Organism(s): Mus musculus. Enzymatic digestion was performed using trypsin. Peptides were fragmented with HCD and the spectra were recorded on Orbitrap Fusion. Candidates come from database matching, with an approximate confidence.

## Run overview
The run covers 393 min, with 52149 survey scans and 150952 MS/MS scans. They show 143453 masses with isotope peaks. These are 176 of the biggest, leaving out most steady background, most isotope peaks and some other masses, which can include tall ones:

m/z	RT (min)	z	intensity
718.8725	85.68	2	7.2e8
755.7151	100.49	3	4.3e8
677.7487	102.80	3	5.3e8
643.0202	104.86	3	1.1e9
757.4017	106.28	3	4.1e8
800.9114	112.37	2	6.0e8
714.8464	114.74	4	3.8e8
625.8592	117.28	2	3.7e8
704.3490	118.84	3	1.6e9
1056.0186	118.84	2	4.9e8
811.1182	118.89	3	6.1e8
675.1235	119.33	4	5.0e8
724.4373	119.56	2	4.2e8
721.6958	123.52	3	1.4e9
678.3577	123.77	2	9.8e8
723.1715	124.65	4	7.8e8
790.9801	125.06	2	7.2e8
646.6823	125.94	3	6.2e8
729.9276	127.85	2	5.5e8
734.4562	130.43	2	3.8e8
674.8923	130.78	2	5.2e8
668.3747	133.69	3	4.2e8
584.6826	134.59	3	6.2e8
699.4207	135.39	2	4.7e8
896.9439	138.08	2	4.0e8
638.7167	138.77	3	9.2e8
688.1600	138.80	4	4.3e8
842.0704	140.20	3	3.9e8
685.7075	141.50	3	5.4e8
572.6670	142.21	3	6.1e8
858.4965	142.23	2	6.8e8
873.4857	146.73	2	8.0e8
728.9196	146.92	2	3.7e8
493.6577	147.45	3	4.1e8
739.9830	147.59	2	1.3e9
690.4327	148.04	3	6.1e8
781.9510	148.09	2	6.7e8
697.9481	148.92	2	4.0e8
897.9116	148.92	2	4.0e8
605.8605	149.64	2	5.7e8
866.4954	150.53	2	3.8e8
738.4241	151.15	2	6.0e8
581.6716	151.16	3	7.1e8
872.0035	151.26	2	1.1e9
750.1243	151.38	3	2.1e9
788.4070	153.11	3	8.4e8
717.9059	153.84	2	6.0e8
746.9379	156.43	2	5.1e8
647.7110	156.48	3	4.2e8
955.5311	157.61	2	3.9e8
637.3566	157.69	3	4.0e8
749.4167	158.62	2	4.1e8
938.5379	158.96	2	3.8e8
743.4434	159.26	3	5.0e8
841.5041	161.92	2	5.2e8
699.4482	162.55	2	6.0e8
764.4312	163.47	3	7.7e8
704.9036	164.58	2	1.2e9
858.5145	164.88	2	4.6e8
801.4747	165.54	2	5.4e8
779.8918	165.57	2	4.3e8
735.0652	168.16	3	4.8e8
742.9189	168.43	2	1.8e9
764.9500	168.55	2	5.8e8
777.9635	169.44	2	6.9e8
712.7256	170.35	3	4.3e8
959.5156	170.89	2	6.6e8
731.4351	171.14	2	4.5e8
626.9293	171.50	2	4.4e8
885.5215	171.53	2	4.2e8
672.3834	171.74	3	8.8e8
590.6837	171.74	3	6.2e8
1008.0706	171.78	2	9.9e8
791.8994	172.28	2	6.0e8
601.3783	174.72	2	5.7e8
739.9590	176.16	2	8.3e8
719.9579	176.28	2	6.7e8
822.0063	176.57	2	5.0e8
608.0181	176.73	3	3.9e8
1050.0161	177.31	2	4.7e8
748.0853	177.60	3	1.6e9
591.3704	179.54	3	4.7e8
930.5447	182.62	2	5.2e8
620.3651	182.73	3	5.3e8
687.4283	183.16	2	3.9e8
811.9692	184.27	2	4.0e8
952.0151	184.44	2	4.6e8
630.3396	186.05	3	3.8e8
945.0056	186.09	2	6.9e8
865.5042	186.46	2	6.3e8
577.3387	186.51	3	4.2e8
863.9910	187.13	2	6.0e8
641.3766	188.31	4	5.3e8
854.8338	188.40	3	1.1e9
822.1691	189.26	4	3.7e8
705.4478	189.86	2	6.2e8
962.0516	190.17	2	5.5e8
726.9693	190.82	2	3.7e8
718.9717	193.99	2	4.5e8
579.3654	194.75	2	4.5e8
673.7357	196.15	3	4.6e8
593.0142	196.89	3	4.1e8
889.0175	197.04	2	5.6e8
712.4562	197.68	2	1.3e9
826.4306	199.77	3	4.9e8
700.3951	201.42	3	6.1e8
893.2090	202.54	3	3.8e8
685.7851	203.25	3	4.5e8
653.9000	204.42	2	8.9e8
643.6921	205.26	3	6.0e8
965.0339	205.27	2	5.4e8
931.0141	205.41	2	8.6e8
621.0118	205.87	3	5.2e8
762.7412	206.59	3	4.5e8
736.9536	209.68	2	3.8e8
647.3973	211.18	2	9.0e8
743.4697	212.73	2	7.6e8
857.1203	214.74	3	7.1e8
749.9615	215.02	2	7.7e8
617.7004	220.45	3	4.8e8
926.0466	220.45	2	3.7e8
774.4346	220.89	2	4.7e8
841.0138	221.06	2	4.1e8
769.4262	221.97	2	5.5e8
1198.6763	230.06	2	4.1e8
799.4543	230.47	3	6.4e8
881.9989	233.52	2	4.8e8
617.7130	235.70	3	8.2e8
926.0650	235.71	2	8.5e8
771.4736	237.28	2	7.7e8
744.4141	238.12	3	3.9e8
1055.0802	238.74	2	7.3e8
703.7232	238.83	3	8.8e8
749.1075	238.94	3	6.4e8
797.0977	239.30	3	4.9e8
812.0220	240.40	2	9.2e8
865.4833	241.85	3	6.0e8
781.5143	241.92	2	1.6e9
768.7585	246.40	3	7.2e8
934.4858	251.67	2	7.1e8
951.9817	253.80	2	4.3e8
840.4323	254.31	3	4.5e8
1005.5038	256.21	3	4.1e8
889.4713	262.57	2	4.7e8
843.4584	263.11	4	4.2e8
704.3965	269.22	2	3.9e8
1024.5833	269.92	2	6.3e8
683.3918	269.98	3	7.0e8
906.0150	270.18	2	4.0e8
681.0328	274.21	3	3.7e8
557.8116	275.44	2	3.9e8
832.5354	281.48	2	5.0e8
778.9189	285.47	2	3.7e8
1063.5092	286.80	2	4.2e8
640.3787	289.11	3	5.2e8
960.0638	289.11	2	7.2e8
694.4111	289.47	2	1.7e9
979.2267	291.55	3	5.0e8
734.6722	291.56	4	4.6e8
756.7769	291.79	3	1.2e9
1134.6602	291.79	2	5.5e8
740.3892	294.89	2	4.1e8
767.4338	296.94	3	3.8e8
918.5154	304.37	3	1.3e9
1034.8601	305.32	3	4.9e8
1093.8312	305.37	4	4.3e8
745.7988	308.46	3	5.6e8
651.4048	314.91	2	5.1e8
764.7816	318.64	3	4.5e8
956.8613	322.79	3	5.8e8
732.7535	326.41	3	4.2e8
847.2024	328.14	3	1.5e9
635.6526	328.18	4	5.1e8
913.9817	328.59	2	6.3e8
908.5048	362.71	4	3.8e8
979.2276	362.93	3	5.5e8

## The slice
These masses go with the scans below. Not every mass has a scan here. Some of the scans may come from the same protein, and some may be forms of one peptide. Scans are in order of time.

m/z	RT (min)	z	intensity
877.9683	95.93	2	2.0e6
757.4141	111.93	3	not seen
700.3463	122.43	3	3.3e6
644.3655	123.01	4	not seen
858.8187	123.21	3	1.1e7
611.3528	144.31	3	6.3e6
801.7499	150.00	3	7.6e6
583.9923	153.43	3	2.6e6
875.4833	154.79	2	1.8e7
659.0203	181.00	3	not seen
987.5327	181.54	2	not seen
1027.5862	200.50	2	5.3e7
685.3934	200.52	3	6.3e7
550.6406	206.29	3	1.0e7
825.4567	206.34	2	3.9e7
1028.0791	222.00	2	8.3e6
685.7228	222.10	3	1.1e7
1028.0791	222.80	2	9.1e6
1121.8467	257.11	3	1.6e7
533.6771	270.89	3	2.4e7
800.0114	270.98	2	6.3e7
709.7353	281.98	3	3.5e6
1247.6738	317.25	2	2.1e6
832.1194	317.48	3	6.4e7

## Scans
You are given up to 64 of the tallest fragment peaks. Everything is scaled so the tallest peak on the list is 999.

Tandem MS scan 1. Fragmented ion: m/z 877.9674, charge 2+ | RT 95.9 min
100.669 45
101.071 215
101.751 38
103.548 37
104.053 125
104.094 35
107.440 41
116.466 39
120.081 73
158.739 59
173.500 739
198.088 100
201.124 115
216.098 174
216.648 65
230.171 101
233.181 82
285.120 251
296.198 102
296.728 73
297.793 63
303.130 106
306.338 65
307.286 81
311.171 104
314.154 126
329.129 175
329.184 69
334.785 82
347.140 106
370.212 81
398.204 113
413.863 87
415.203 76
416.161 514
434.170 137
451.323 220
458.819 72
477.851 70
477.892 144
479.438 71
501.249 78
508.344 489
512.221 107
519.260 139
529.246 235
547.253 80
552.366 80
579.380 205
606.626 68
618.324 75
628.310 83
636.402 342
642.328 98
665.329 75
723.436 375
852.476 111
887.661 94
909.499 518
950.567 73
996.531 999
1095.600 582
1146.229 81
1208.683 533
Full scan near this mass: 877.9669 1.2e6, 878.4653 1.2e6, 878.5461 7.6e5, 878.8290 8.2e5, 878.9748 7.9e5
Top candidate: MSQSIIVSGESGAGK[TMTpro] (secure)
Source protein: Unconventional myosin-VI (Myo6, Q64331)
Peak annotations: immonium Q = 101.071; immonium M = 104.053; internal-SQ-H2O = 198.088; internal-SI = 201.124; internal-SQ = 216.098; internal-SQS-H2O = 285.120; internal-SQS = 303.130; internal-QSI-H2O = 311.171; b3-H2O = 329.129; internal-QSI = 329.184; b3 = 347.140; b4-H2O = 416.161; b4 = 434.170; y1 = 451.323; y2 = 508.344; a5 = 519.260; b5-H2O = 529.246; b5 = 547.253; y3 = 579.380; y4 = 636.402; b6-H2O = 642.328; y5 = 723.436; y6 = 852.476; y7 = 909.499; y8 = 996.531; y9 = 1095.600; y10 = 1208.683

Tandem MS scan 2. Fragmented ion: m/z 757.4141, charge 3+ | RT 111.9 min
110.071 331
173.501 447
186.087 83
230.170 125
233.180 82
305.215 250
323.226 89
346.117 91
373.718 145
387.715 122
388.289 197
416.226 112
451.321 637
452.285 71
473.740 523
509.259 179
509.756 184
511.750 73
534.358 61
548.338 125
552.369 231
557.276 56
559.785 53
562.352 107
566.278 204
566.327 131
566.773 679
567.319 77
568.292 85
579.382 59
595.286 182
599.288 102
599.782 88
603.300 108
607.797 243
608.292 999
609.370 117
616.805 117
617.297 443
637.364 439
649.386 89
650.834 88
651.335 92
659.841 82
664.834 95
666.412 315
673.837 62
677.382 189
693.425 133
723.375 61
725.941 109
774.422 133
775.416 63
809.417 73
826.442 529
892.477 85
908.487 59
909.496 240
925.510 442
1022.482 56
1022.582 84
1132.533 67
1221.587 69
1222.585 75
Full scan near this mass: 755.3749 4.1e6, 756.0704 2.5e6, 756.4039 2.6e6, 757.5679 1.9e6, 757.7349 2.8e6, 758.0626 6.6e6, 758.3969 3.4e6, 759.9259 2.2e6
Top candidate: DK[TMTpro]EC[Carbamidomethyl]GQLLISENQK[TMTpro] (secure)
Source protein: PHD finger protein 6 (Phf6, Q9D4J7)
Peak annotations: cleaved tag = 305.215; y1 = 451.321; b6^2 = 511.750; b2 = 548.338; y2-NH3 = 562.352; b7^2 = 568.292; y2 = 579.382; a3 = 649.386; b3 = 677.382; y3 = 693.425; y5-NH3 = 892.477; y5 = 909.496; y6 = 1022.582

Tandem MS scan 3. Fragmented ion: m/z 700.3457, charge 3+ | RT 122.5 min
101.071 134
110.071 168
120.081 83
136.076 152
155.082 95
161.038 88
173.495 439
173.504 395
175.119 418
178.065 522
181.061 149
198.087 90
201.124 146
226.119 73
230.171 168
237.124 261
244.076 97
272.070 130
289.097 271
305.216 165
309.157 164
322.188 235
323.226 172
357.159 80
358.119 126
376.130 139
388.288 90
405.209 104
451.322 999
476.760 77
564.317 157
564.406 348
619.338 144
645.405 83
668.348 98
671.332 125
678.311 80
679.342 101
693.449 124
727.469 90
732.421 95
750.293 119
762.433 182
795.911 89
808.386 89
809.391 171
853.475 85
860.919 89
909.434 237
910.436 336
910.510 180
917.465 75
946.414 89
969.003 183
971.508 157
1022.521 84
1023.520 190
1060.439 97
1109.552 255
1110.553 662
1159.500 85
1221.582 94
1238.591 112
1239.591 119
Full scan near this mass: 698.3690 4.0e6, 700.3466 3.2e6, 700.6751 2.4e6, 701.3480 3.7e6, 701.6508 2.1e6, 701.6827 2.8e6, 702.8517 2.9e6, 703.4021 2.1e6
Top candidate: C[Carbamidomethyl]TLC[Carbamidomethyl]SQPGATIGC[Carbamidomethyl]EIK[TMTpro] (probable)
Source protein: PHD finger protein 6 (Phf6, Q9D4J7)
Peak annotations: immonium Q = 101.071; b2-H2O = 244.076; cleaved tag = 305.216; b3-H2O = 357.159; y1 = 451.322; y2 = 564.406; y3 = 693.449; b6 = 750.293; y4 = 853.475; y5 = 910.510

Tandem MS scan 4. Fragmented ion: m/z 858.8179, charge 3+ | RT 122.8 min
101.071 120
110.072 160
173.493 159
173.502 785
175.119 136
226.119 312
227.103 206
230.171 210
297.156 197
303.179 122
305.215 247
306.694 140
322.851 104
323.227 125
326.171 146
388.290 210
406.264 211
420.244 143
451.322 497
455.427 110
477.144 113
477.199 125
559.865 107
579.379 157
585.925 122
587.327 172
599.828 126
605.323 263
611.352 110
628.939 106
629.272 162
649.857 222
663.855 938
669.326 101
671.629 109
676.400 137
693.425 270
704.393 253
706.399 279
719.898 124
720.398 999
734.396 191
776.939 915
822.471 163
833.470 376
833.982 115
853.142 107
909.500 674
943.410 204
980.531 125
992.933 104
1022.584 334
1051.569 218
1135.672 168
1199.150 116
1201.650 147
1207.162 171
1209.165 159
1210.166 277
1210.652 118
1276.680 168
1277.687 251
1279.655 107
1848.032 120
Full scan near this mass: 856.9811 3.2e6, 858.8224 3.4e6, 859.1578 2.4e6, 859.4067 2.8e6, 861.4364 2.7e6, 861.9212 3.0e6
Compared with scan 2, the neutral mass is about 304.21 Da heavier. Shared peaks include scan 2's y1, y2, y3, y5 and y6. Shifted by that mass, divided by the ion's charge: scan 2's b6^2 to 663.855, b7^2 to 720.398.
Top candidate: [TMTpro]-DK[TMTpro]EC[Carbamidomethyl]GQLLISENQK[TMTpro] (secure)
Source protein: PHD finger protein 6 (Phf6, Q9D4J7)
Peak annotations: immonium Q = 101.071; cleaved tag = 305.215; b1 = 420.244; y1 = 451.322; y2 = 579.379; b5^2 = 599.828; b6^2 = 663.855; y3-NH3 = 676.400; y3 = 693.425; b7^2 = 720.398; b8^2 = 776.939; y4 = 822.471; precursor-NH3^3 = 853.142; y5 = 909.500; y6 = 1022.584; y7 = 1135.672

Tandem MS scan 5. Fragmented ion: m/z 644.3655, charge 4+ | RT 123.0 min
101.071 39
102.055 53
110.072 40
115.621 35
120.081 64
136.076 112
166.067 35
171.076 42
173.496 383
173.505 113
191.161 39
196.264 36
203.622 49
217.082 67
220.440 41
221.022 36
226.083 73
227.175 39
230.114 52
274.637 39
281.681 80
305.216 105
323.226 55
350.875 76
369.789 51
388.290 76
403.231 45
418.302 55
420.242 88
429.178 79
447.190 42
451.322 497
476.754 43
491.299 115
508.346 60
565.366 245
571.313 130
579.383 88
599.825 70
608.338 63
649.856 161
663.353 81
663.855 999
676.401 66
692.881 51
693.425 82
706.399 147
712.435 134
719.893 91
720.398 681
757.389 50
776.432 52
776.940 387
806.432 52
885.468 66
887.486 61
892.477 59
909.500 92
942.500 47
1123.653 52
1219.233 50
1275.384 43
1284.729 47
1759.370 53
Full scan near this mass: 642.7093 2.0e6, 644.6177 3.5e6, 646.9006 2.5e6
Same neutral mass as scan 4, at another charge and at about the same time. Shared peaks include that scan's b5^2, b6^2, b7^2, b8^2, y1, y2, y3 and y5.
Top candidate: [TMTpro]-DK[TMTpro]EC[Carbamidomethyl]GQLLISENQK[TMTpro] (secure)
Source protein: PHD finger protein 6 (Phf6, Q9D4J7)
Peak annotations: immonium Q = 101.071; immonium E = 102.055; internal-SE = 217.082; internal-LL = 227.175; y2-NH3^2 = 281.681; cleaved tag = 305.216; b1 = 420.242; y1 = 451.322; b3^2 = 491.299; b4^2 = 571.313; y2 = 579.383; b5^2 = 599.825; b6^2 = 663.855; y3-NH3 = 676.401; y3 = 693.425; b7^2 = 720.398; b8^2 = 776.940; y5-NH3 = 892.477; y5 = 909.500

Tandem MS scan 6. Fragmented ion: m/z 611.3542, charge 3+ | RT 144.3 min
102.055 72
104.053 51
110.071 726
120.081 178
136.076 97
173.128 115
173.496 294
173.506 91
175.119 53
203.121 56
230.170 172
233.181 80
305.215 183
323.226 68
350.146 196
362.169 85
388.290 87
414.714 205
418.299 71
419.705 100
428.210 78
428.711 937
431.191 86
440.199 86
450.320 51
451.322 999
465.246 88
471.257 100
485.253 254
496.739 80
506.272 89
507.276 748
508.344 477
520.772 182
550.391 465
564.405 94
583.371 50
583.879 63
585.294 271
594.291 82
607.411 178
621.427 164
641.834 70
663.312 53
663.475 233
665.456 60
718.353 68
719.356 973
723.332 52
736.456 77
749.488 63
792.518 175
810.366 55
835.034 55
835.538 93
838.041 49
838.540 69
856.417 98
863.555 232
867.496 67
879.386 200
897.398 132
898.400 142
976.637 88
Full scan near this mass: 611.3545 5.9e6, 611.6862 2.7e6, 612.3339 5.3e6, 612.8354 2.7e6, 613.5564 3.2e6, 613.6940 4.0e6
Top candidate: [TMTpro]-SDPDHLAELVK[TMTpro] (secure)
Source protein: Unconventional myosin-VI (Myo6, Q64331)
Peak annotations: immonium E = 102.055; immonium H = 110.071; cleaved tag = 305.215; internal-PDH = 350.146; b5-H2O^2 = 419.705; b5^2 = 428.711; y1 = 451.322; b6^2 = 485.253; b2 = 507.276; b7^2 = 520.772; y2 = 550.391; b8^2 = 585.294; b9^2 = 641.834; internal-PDHLAE = 663.312; y3 = 663.475; b4 = 719.356; y4 = 792.518; b5 = 856.417; y5 = 863.555; y6 = 976.637

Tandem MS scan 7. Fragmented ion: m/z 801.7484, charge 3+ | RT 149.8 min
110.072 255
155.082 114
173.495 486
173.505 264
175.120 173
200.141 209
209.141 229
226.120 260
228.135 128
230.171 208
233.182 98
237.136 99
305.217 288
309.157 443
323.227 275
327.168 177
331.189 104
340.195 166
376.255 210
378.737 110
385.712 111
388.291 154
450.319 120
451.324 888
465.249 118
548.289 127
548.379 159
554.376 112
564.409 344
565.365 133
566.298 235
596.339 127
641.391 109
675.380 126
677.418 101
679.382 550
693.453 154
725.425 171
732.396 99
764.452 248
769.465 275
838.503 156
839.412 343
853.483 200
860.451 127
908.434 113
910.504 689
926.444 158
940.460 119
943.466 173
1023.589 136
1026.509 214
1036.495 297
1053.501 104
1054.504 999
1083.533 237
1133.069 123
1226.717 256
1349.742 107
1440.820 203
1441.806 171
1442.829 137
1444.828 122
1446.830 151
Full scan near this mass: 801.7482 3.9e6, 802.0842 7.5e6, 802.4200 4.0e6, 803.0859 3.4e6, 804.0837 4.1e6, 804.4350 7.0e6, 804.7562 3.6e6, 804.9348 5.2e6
Relative to scan 3, the neutral mass is about 304.21 Da heavier. The peaks in common include that scan's y1, y2, y3, y4 and y5. Moved by the same mass: that scan's b6 to 1054.504.
Top candidate: [TMTpro]-C[Carbamidomethyl]TLC[Carbamidomethyl]SQPGATIGC[Carbamidomethyl]EIK[TMTpro] (secure)
Source protein: PHD finger protein 6 (Phf6, Q9D4J7)
Peak annotations: internal-PGA = 226.120; cleaved tag = 305.217; internal-PGAT = 327.168; y1 = 451.324; b1 = 465.249; b2-H2O = 548.289; y2 = 564.409; b2 = 566.298; y10^2 = 675.380; b3 = 679.382; y3 = 693.453; b4 = 839.412; y4 = 853.483; b5-H2O = 908.434; y5 = 910.504; b5 = 926.444; y6 = 1023.589; a6 = 1026.509; b6-H2O = 1036.495; b6 = 1054.504; y10 = 1349.742

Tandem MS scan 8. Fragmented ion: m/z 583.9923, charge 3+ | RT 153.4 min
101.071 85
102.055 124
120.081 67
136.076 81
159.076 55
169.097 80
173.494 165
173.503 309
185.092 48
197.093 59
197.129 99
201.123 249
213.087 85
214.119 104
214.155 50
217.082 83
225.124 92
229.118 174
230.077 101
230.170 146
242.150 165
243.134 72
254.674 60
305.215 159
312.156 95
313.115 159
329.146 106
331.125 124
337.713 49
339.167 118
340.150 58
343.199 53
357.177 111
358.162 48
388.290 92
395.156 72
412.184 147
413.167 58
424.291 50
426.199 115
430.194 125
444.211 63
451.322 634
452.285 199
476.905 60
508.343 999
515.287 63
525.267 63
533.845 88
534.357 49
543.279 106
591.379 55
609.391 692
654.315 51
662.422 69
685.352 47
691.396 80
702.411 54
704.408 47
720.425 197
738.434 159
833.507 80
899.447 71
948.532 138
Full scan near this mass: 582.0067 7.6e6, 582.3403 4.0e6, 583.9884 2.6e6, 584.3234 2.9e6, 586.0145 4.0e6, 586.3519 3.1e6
Top candidate: VNDTIQIDLETGK[TMTpro] (secure)
Source protein: Small ribosomal subunit protein eS4 (Rps4x, P62702)
Peak annotations: immonium Q = 101.071; immonium E = 102.055; internal-TG = 159.076; b2-NH3 = 197.093; internal-ID-CO = 201.123; b2 = 214.119; internal-IQ-CO = 214.155; internal-DT = 217.082; internal-LE-H2O = 225.124; internal-ID = 229.118; internal-ND = 230.077; internal-IQ = 242.150; internal-LE = 243.134; y2^2 = 254.674; cleaved tag = 305.215; internal-NDT-H2O = 313.115; b3 = 329.146; internal-NDT = 331.125; internal-DLE-H2O = 340.150; internal-TIQ = 343.199; internal-QID = 357.177; internal-DLE = 358.162; b4-H2O = 412.184; b4-NH3 = 413.167; b4 = 430.194; internal-NDTI = 444.211; y1 = 451.322; y2 = 508.343; a5 = 515.287; b5-H2O = 525.267; b5 = 543.279; y3-H2O = 591.379; y3 = 609.391; b6-NH3 = 654.315; y10-H2O^2 = 702.411; y4-H2O = 720.425; y4 = 738.434; y5-H2O = 833.507; b8 = 899.447; y6-H2O = 948.532

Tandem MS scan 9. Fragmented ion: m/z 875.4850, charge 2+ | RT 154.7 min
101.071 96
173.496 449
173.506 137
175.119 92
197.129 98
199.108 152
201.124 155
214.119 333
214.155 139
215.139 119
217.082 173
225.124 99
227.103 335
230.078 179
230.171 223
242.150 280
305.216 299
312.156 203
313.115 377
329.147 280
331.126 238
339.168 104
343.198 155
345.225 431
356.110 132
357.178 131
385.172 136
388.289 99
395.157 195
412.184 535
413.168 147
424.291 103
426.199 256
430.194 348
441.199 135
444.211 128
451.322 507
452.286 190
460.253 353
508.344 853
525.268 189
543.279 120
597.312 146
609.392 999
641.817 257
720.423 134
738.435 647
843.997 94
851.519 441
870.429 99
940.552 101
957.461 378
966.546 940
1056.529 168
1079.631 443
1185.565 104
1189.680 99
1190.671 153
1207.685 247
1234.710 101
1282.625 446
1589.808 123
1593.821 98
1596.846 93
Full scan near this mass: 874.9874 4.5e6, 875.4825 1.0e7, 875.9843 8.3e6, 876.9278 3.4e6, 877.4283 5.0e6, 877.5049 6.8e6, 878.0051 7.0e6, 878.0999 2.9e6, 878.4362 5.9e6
Same neutral mass as scan 8, at another charge. Recurring here: scan 8's b2, b3, b4, b5, y1, y2, y3 and y4.
Top candidate: VNDTIQIDLETGK[TMTpro] (secure)
Source protein: Small ribosomal subunit protein eS4 (Rps4x, P62702)
Peak annotations: immonium Q = 101.071; internal-TI-H2O = 197.129; b2 = 214.119; internal-IQ-CO = 214.155; internal-TI = 215.139; internal-DT = 217.082; internal-ND = 230.078; internal-IQ = 242.150; cleaved tag = 305.216; internal-NDT-H2O = 313.115; b3 = 329.147; internal-NDT = 331.126; internal-TIQ = 343.198; internal-QID = 357.178; b4-H2O = 412.184; b4-NH3 = 413.168; b4 = 430.194; internal-NDTI = 444.211; y1 = 451.322; y2 = 508.344; b5-H2O = 525.268; b5 = 543.279; y3 = 609.392; y4-H2O = 720.423; y4 = 738.435; y5 = 851.519; y6 = 966.546; y7 = 1079.631; y8-H2O = 1189.680; y8-NH3 = 1190.671; y8 = 1207.685; b12-NH3 = 1282.625

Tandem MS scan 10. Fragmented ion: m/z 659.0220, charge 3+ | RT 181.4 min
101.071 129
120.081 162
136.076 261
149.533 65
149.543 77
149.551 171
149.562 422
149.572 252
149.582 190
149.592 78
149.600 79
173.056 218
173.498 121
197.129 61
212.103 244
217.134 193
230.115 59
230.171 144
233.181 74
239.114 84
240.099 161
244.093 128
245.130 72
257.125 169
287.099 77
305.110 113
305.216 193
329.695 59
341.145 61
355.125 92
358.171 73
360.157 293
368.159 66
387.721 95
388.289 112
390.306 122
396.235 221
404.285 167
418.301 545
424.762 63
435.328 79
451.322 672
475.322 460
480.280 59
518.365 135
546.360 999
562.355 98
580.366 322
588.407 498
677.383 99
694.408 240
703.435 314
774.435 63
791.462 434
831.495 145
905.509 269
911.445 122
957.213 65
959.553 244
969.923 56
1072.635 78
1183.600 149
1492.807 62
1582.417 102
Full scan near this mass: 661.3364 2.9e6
Top candidate: [TMTpro]-VAIDQQLTQQQLN[Deamidated]GN (favoured); else [TMTpro]-VAIDQQLTQQQLNGN[Deamidated] (outside chance)
Source protein: PHD finger protein 6 (Phf6, Q9D4J7)
Peak annotations, assuming the first: immonium Q = 101.071; y2-NH3 = 173.056; y3-H2O = 287.099; y3 = 305.110; cleaved tag = 305.216; b1 = 404.285; b2 = 475.322; b3 = 588.407; b4 = 703.435; b5 = 831.495; b6 = 959.553; b7 = 1072.635

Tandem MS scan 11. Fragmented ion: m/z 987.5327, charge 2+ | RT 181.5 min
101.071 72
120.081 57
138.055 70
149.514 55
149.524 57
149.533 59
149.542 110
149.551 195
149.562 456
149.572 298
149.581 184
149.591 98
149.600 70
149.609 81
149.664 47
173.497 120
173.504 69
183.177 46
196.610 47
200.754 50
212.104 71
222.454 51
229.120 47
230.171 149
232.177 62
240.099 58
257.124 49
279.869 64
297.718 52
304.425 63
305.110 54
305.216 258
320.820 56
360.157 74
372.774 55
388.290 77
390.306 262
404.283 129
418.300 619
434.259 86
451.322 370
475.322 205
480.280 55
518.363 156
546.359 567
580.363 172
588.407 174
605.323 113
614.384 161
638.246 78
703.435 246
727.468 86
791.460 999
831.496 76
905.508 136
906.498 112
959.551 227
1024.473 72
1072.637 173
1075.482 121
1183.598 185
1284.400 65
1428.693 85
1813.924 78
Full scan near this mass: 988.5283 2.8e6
Top candidate: [TMTpro]-VAIDQQLTQQQLNGN (probable)
Source protein: PHD finger protein 6 (Phf6, Q9D4J7)
Peak annotations: immonium Q = 101.071; cleaved tag = 305.216; b1 = 404.283; b2 = 475.322; b3 = 588.407; b4 = 703.435; b5 = 831.496; b6 = 959.551; b7 = 1072.637

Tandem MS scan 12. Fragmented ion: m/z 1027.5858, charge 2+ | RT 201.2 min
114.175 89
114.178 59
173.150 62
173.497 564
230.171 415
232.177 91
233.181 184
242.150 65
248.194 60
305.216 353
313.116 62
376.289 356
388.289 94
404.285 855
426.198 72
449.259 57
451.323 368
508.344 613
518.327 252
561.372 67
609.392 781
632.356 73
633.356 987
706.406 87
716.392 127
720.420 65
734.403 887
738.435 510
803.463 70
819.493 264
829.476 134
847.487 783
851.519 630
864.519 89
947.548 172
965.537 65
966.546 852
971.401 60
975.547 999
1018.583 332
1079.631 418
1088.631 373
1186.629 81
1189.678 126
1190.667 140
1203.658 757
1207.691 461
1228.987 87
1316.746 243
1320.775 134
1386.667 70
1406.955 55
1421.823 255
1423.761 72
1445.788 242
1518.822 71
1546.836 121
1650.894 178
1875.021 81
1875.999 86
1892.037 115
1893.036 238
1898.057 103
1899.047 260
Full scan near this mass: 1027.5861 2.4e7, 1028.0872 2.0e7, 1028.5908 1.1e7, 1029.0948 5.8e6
Compared with scan 9, the neutral mass is about 304.20 Da heavier. Recurring here: that scan's y1, y2, y3, y4, y5, y6, y7 and y8. Shifted by that mass: scan 9's b2 to 518.327, b3 to 633.356, b4 to 734.403, b5 to 847.487.
Top candidate: [TMTpro]-VNDTIQIDLETGK[TMTpro] (secure)
Source protein: Small ribosomal subunit protein eS4 (Rps4x, P62702)
Peak annotations: internal-IQ = 242.150; cleaved tag = 305.216; a1 = 376.289; b1 = 404.285; y1 = 451.323; y2 = 508.344; b2 = 518.327; y3 = 609.392; b3 = 633.356; a4 = 706.406; b4-H2O = 716.392; y4-H2O = 720.420; b4 = 734.403; y4 = 738.435; a5 = 819.493; b5-H2O = 829.476; b5 = 847.487; y5 = 851.519; a6 = 947.548; y6 = 966.546; b6 = 975.547; precursor-H2O^2 = 1018.583; y7 = 1079.631; b7 = 1088.631; b8-NH3 = 1186.629; y8-H2O = 1189.678; y8-NH3 = 1190.667; b8 = 1203.658; y8 = 1207.691; b9 = 1316.746; y9 = 1320.775; y10 = 1421.823; b10 = 1445.788; b11 = 1546.836; y12 = 1650.894

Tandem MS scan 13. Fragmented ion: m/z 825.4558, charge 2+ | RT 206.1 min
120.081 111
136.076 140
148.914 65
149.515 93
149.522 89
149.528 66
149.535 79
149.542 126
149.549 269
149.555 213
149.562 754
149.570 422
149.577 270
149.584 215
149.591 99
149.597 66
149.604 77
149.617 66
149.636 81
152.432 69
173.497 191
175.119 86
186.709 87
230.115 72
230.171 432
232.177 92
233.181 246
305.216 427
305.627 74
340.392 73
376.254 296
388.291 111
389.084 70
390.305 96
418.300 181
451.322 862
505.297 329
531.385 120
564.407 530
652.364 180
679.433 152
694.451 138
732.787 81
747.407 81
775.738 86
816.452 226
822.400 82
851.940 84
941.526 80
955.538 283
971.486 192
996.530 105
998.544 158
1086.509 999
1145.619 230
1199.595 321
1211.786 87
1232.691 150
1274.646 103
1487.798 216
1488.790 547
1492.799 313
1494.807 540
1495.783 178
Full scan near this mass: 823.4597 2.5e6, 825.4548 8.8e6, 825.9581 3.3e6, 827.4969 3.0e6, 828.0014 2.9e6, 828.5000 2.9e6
Top candidate: [TMTpro]-AEFGDFDIK[TMTpro] (secure)
Source protein: PHD finger protein 6 (Phf6, Q9D4J7)
Peak annotations: immonium F = 120.081; cleaved tag = 305.216; b1 = 376.254; y1 = 451.322; b2 = 505.297; y2 = 564.407; b3 = 652.364; y3 = 679.433; precursor-H2O^2 = 816.452; y5 = 941.526; b6 = 971.486; y6 = 998.544; b7 = 1086.509; y7 = 1145.619; b8 = 1199.595; y8 = 1274.646

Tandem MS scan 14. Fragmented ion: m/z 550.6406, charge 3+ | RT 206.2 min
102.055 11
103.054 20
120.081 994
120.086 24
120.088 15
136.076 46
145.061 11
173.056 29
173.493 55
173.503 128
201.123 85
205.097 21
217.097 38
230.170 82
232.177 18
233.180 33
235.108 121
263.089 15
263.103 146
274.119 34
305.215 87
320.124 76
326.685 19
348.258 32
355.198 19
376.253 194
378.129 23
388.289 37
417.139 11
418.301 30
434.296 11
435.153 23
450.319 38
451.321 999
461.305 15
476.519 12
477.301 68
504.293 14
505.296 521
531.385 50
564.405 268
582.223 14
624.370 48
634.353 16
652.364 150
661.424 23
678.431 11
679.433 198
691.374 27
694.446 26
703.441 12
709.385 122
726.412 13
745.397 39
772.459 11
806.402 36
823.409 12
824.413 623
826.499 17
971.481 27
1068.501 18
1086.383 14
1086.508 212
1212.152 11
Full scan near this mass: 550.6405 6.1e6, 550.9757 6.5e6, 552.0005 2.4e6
Same neutral mass as scan 13, in a different charge state and at about the same time. Shared peaks include that scan's b1, b2, b3, b6, b7, y1, y2 and y3.
Top candidate: [TMTpro]-AEFGDFDIK[TMTpro] (secure)
Source protein: PHD finger protein 6 (Phf6, Q9D4J7)
Peak annotations: immonium E = 102.055; immonium F = 120.081; internal-GD-CO = 145.061; internal-GD = 173.056; internal-FG = 205.097; internal-DF-CO = 235.108; internal-DF = 263.103; cleaved tag = 305.215; internal-FGD = 320.124; a1 = 348.258; b1 = 376.253; internal-DFD = 378.129; y1-NH3 = 434.296; internal-GDFD = 435.153; y1 = 451.321; a2 = 477.301; b2 = 505.296; y2 = 564.405; a3 = 624.370; b3-H2O = 634.353; b3 = 652.364; y3-H2O = 661.424; y3 = 679.433; b4-H2O = 691.374; b4 = 709.385; b5-H2O = 806.402; b5 = 824.413; y4 = 826.499; b6 = 971.481; b7-H2O = 1068.501; b7 = 1086.508

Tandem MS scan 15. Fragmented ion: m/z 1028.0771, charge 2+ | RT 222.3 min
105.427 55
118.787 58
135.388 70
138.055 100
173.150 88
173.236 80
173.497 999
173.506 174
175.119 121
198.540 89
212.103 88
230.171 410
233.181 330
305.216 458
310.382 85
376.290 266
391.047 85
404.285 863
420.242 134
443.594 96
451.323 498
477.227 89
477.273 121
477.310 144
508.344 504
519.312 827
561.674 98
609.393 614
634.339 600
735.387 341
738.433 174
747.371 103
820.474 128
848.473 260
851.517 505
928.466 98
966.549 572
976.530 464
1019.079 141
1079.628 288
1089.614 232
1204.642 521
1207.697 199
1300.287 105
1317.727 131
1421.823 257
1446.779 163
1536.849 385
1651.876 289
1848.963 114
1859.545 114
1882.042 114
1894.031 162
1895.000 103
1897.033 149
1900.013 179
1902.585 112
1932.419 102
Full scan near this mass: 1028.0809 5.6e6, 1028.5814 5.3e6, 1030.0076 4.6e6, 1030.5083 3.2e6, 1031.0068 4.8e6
Compared with scan 12, the neutral mass is about 0.98 Da heavier. Recurring here: scan 12's y2, y3, y4, y5, y6, y7, y8 and y10. Moved by the same mass: scan 12's b2 to 519.312, b3 to 634.339, b4 to 735.387, b5 to 848.473, b6 to 976.530.
Top candidate: [TMTpro]-VN[Deamidated]DTIQIDLETGK[TMTpro] (secure)
Source protein: Small ribosomal subunit protein eS4 (Rps4x, P62702)
Peak annotations: cleaved tag = 305.216; a1 = 376.290; b1 = 404.285; y1 = 451.323; y2 = 508.344; b2 = 519.312; y3 = 609.393; b3 = 634.339; b4 = 735.387; y4 = 738.433; a5 = 820.474; b5 = 848.473; y5 = 851.517; y6 = 966.549; b6 = 976.530; precursor-H2O^2 = 1019.079; y7 = 1079.628; b7 = 1089.614; b8 = 1204.642; y8 = 1207.697; b9 = 1317.727; y10 = 1421.823; b10 = 1446.779; y11 = 1536.849; y12 = 1651.876

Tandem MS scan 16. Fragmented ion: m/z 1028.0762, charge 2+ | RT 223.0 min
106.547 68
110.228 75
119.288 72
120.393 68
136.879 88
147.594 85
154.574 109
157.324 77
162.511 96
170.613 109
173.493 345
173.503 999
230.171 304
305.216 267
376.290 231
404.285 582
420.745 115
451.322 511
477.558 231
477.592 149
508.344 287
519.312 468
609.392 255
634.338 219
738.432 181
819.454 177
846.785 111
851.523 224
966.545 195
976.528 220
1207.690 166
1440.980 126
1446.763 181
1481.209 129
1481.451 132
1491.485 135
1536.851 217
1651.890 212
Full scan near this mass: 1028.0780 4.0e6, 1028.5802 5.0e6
The same precursor as scan 15. Recurring here: scan 15's y2, y3, y4, y5, y6, y8, y11 and y12.
Top candidate: [TMTpro]-VN[Deamidated]DTIQIDLETGK[TMTpro] (secure)
Source protein: Small ribosomal subunit protein eS4 (Rps4x, P62702)
Peak annotations: cleaved tag = 305.216; a1 = 376.290; b1 = 404.285; y1 = 451.322; y2 = 508.344; b2 = 519.312; y3 = 609.392; b3 = 634.338; y4 = 738.432; y5 = 851.523; y6 = 966.545; b6 = 976.528; y8 = 1207.690; b10 = 1446.763; y11 = 1536.851; y12 = 1651.890

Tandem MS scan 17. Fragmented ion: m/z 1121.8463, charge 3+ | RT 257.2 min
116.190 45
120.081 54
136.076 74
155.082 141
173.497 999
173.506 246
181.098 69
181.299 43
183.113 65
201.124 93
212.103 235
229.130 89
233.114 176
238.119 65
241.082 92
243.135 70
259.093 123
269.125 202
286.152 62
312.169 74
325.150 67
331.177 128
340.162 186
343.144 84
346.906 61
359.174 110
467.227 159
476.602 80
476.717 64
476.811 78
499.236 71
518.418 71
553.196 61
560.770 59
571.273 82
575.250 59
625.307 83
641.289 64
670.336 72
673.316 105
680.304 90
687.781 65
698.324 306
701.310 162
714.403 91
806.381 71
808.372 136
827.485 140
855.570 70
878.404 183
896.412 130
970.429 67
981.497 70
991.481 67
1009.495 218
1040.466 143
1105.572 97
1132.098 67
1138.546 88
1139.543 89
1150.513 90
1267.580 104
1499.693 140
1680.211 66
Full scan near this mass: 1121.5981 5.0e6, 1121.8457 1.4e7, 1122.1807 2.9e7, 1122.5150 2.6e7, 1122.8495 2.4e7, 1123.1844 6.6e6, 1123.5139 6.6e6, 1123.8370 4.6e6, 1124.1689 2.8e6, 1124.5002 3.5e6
Top candidate: no reliable match

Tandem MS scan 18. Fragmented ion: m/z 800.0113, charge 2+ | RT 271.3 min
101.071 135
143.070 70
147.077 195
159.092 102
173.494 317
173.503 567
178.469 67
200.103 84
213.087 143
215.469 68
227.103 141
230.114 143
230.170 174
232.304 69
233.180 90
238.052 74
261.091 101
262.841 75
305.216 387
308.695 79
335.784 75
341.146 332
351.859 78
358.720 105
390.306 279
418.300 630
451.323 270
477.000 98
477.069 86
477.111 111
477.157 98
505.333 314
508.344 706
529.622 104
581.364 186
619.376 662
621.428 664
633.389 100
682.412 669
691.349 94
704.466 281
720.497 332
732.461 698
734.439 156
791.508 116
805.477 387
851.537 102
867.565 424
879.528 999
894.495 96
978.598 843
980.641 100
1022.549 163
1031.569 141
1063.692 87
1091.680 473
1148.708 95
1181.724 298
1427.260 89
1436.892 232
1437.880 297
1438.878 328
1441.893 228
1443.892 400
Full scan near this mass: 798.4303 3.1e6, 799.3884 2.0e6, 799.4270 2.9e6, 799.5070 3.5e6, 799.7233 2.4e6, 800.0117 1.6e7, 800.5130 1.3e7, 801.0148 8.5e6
Top candidate: [TMTpro]-LSNIFVIGK[TMTpro] (secure)
Source protein: Small ribosomal subunit protein eS4 (Rps4x, P62702)
Peak annotations: cleaved tag = 305.216; a1 = 390.306; b1 = 418.300; y1 = 451.323; b2 = 505.333; y2 = 508.344; b3 = 619.376; y3 = 621.428; a4 = 704.466; y4 = 720.497; b4 = 732.461; a5 = 851.537; y5 = 867.565; b5 = 879.528; b6 = 978.598; a7 = 1063.692; b7 = 1091.680; b8 = 1148.708; y8 = 1181.724
Another precursor seems to contribute: [TMTpro]-ISQTAPEWTAQAMEAQMAQ (3+, m/z 799.39): y1 = 147.077; b3 = 633.389; b4 = 734.439; b5 = 805.477; b7 = 1031.569

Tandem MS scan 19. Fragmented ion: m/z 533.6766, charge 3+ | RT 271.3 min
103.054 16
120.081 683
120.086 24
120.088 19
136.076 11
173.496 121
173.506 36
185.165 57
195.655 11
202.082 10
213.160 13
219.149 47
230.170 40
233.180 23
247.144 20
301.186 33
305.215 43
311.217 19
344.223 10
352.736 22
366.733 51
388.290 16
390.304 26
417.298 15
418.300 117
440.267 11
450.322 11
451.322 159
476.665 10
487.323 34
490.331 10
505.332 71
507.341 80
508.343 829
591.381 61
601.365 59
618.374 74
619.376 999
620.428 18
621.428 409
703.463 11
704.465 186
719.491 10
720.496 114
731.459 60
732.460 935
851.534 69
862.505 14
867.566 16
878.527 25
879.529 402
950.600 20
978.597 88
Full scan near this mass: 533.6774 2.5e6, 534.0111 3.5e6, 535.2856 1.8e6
Same neutral mass as scan 18, in a different charge state and at about the same time. Shared peaks include that scan's b4, b5, b6, y1, y2, y3, y4 and y5.
Top candidate: [TMTpro]-LSNIFVIGK[TMTpro] (secure)
Source protein: Small ribosomal subunit protein eS4 (Rps4x, P62702)
Peak annotations: immonium F = 120.081; internal-VI-CO = 185.165; internal-SN = 202.082; internal-VI = 213.160; internal-FV-CO = 219.149; internal-FV = 247.144; cleaved tag = 305.215; y3^2 = 311.217; a1 = 390.304; b1 = 418.300; y1 = 451.322; b2-H2O = 487.323; y2-H2O = 490.331; b2 = 505.332; y2 = 508.343; a3 = 591.381; b3-H2O = 601.365; b3 = 619.376; y3 = 621.428; y4-NH3 = 703.463; a4 = 704.465; y4 = 720.496; b4 = 732.460; a5 = 851.534; b5-NH3 = 862.505; y5 = 867.566; b5 = 879.529; a6 = 950.600; b6 = 978.597

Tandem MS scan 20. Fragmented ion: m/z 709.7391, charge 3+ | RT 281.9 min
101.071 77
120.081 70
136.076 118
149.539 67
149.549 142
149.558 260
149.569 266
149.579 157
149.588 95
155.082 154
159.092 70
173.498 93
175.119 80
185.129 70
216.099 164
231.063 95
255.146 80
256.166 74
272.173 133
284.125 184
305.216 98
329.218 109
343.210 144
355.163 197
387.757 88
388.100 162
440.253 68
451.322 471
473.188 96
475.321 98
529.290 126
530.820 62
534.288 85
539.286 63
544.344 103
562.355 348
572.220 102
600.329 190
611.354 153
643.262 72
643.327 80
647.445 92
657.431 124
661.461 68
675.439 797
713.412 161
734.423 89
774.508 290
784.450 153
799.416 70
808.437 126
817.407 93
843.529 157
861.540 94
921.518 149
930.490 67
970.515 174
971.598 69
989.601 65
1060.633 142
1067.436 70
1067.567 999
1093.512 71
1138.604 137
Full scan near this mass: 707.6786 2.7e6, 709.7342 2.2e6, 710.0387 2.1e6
Top candidate: [TMTpro]-GLSLVSQAPGEALAWAPR (probable)
Source protein: tRNA endonuclease ANKZF1 (Ankzf1, Q80UU1)
Peak annotations: immonium Q = 101.071; internal-PG = 155.082; immonium W = 159.092; y1 = 175.119; internal-AL = 185.129; internal-SQ = 216.099; y2-NH3 = 255.146; internal-ALA = 256.166; y2 = 272.173; internal-PGE = 284.125; cleaved tag = 305.216; y3 = 343.210; internal-APGE = 355.163; b2 = 475.321; y4 = 529.290; y10^2 = 534.288; internal-PGEALA = 539.286; b3-H2O = 544.344; b3 = 562.355; y5 = 600.329; a4 = 647.445; b4-H2O = 657.431; b4 = 675.439; y6 = 713.412; b5 = 774.508; y7 = 784.450; b6-H2O = 843.529; b6 = 861.540; y9 = 970.515; b7-H2O = 971.598; b7 = 989.601; b8 = 1060.633; y10 = 1067.567; y11 = 1138.604

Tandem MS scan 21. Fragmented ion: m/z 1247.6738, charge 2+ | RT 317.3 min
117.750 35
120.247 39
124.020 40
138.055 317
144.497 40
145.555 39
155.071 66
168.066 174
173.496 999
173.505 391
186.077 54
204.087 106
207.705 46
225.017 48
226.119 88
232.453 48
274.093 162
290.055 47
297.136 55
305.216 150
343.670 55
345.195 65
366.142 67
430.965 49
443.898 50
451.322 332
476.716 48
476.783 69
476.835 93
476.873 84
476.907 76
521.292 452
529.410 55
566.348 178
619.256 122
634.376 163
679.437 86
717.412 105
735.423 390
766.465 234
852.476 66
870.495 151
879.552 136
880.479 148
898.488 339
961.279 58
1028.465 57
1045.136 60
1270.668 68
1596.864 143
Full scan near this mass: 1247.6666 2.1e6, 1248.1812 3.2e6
Top candidate: [TMTpro]-TDITYPAGFMDVISIDK[TMTpro] (secure)
Source protein: Small ribosomal subunit protein eS4 (Rps4x, P62702)
Peak annotations: internal-PAG = 226.119; cleaved tag = 305.216; y1 = 451.322; b2 = 521.292; y2 = 566.348; internal-PAGFMD = 619.256; b3 = 634.376; y3 = 679.437; b4-H2O = 717.412; b4 = 735.423; y4 = 766.465; a5 = 870.495; y5 = 879.552; y13^2 = 880.479; b5 = 898.488; b9 = 1270.668; y12 = 1596.864

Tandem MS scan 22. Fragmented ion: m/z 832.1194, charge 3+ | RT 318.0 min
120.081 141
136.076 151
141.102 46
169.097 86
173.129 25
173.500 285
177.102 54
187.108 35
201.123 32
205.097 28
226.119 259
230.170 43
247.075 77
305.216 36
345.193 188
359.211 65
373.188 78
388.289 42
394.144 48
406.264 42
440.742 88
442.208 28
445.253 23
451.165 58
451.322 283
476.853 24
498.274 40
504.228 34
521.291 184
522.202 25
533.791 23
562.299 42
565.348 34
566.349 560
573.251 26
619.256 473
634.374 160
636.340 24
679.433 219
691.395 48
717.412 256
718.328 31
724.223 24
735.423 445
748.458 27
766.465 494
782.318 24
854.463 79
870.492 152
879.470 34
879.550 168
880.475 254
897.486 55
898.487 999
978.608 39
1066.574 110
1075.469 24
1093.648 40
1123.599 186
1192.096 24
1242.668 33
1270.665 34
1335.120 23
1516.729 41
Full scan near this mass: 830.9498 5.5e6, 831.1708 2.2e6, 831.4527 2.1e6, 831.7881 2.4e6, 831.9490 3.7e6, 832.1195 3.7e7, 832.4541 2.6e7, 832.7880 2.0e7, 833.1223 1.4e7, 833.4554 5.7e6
Same neutral mass as scan 21, at another charge. The peaks in common include scan 21's b5, b9, y1, y2, y3, y4, y5 and y13^2.
Top candidate: [TMTpro]-TDITYPAGFMDVISIDK[TMTpro] (secure)
Source protein: Small ribosomal subunit protein eS4 (Rps4x, P62702)
Peak annotations: immonium F = 120.081; immonium Y = 136.076; internal-PA-CO = 141.102; internal-PA = 169.097; internal-IS-CO = 173.129; internal-GF-CO = 177.102; internal-IS = 201.123; internal-GF = 205.097; internal-PAG = 226.119; internal-MD = 247.075; cleaved tag = 305.216; internal-PAGF = 373.188; internal-FMD = 394.144; b1 = 406.264; internal-GFMD = 451.165; y1 = 451.322; internal-PAGFM = 504.228; b2 = 521.291; y2 = 566.349; internal-PAGFMD = 619.256; b3 = 634.374; y3 = 679.433; b4-H2O = 717.412; b4 = 735.423; y4-H2O = 748.458; y4 = 766.465; a5 = 870.492; y5 = 879.550; y13^2 = 880.475; b5 = 898.487; b7 = 1066.574; y7 = 1093.648; b8 = 1123.599; a9 = 1242.668; b9 = 1270.665; b11 = 1516.729

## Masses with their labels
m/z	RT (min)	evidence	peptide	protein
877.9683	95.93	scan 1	MSQSIIVSGESGAGK[TMTpro]	Myo6
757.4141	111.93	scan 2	DK[TMTpro]EC[Carbamidomethyl]GQLLISENQK[TMTpro]	Phf6
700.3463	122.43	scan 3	C[Carbamidomethyl]TLC[Carbamidomethyl]SQPGATIGC[Carbamidomethyl]EIK[TMTpro]	Phf6
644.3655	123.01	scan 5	[TMTpro]-DK[TMTpro]EC[Carbamidomethyl]GQLLISENQK[TMTpro]	Phf6
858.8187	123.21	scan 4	[TMTpro]-DK[TMTpro]EC[Carbamidomethyl]GQLLISENQK[TMTpro]	Phf6
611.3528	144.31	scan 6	[TMTpro]-SDPDHLAELVK[TMTpro]	Myo6
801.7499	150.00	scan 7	[TMTpro]-C[Carbamidomethyl]TLC[Carbamidomethyl]SQPGATIGC[Carbamidomethyl]EIK[TMTpro]	Phf6
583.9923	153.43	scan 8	VNDTIQIDLETGK[TMTpro]	Rps4x
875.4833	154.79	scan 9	VNDTIQIDLETGK[TMTpro]	Rps4x
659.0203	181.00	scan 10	[TMTpro]-VAIDQQLTQQQLN[Deamidated]GN (uncertain)	Phf6
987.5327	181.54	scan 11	[TMTpro]-VAIDQQLTQQQLNGN	Phf6
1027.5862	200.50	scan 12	[TMTpro]-VNDTIQIDLETGK[TMTpro]	Rps4x
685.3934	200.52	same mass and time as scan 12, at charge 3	[TMTpro]-VNDTIQIDLETGK[TMTpro]	Rps4x
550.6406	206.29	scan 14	[TMTpro]-AEFGDFDIK[TMTpro]	Phf6
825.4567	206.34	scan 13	[TMTpro]-AEFGDFDIK[TMTpro]	Phf6
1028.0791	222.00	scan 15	[TMTpro]-VN[Deamidated]DTIQIDLETGK[TMTpro]	Rps4x
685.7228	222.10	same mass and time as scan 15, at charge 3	[TMTpro]-VN[Deamidated]DTIQIDLETGK[TMTpro]	Rps4x
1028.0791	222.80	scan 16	[TMTpro]-VN[Deamidated]DTIQIDLETGK[TMTpro]	Rps4x
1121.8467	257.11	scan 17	unassigned	-
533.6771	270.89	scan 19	[TMTpro]-LSNIFVIGK[TMTpro]	Rps4x
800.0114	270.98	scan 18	[TMTpro]-LSNIFVIGK[TMTpro]	Rps4x
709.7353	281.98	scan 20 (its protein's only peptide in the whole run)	[TMTpro]-GLSLVSQAPGEALAWAPR	Ankzf1 (rests on one peptide)
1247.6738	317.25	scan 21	[TMTpro]-TDITYPAGFMDVISIDK[TMTpro]	Rps4x
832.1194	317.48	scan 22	[TMTpro]-TDITYPAGFMDVISIDK[TMTpro]	Rps4x

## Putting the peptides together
- Scans 1 and 6: 2 peptides of Unconventional myosin-VI (Myo6, Q64331). These scans cover residues 143-157 and 772-782 of its 1262 residues.
- Scans 2, 3, 4, 5, 7, 10, 11, 13 and 14: 4 peptides of PHD finger protein 6 (Phf6, Q9D4J7). These scans cover residues 25-38, 258-266, 280-295 and 350-364 of its 364 residues.
- Scans 8, 9, 12, 15, 16, 18, 19, 21 and 22: 3 peptides of Small ribosomal subunit protein eS4 (Rps4x, P62702). These scans cover residues 78-94, 156-168 and 222-230 of its 263 residues.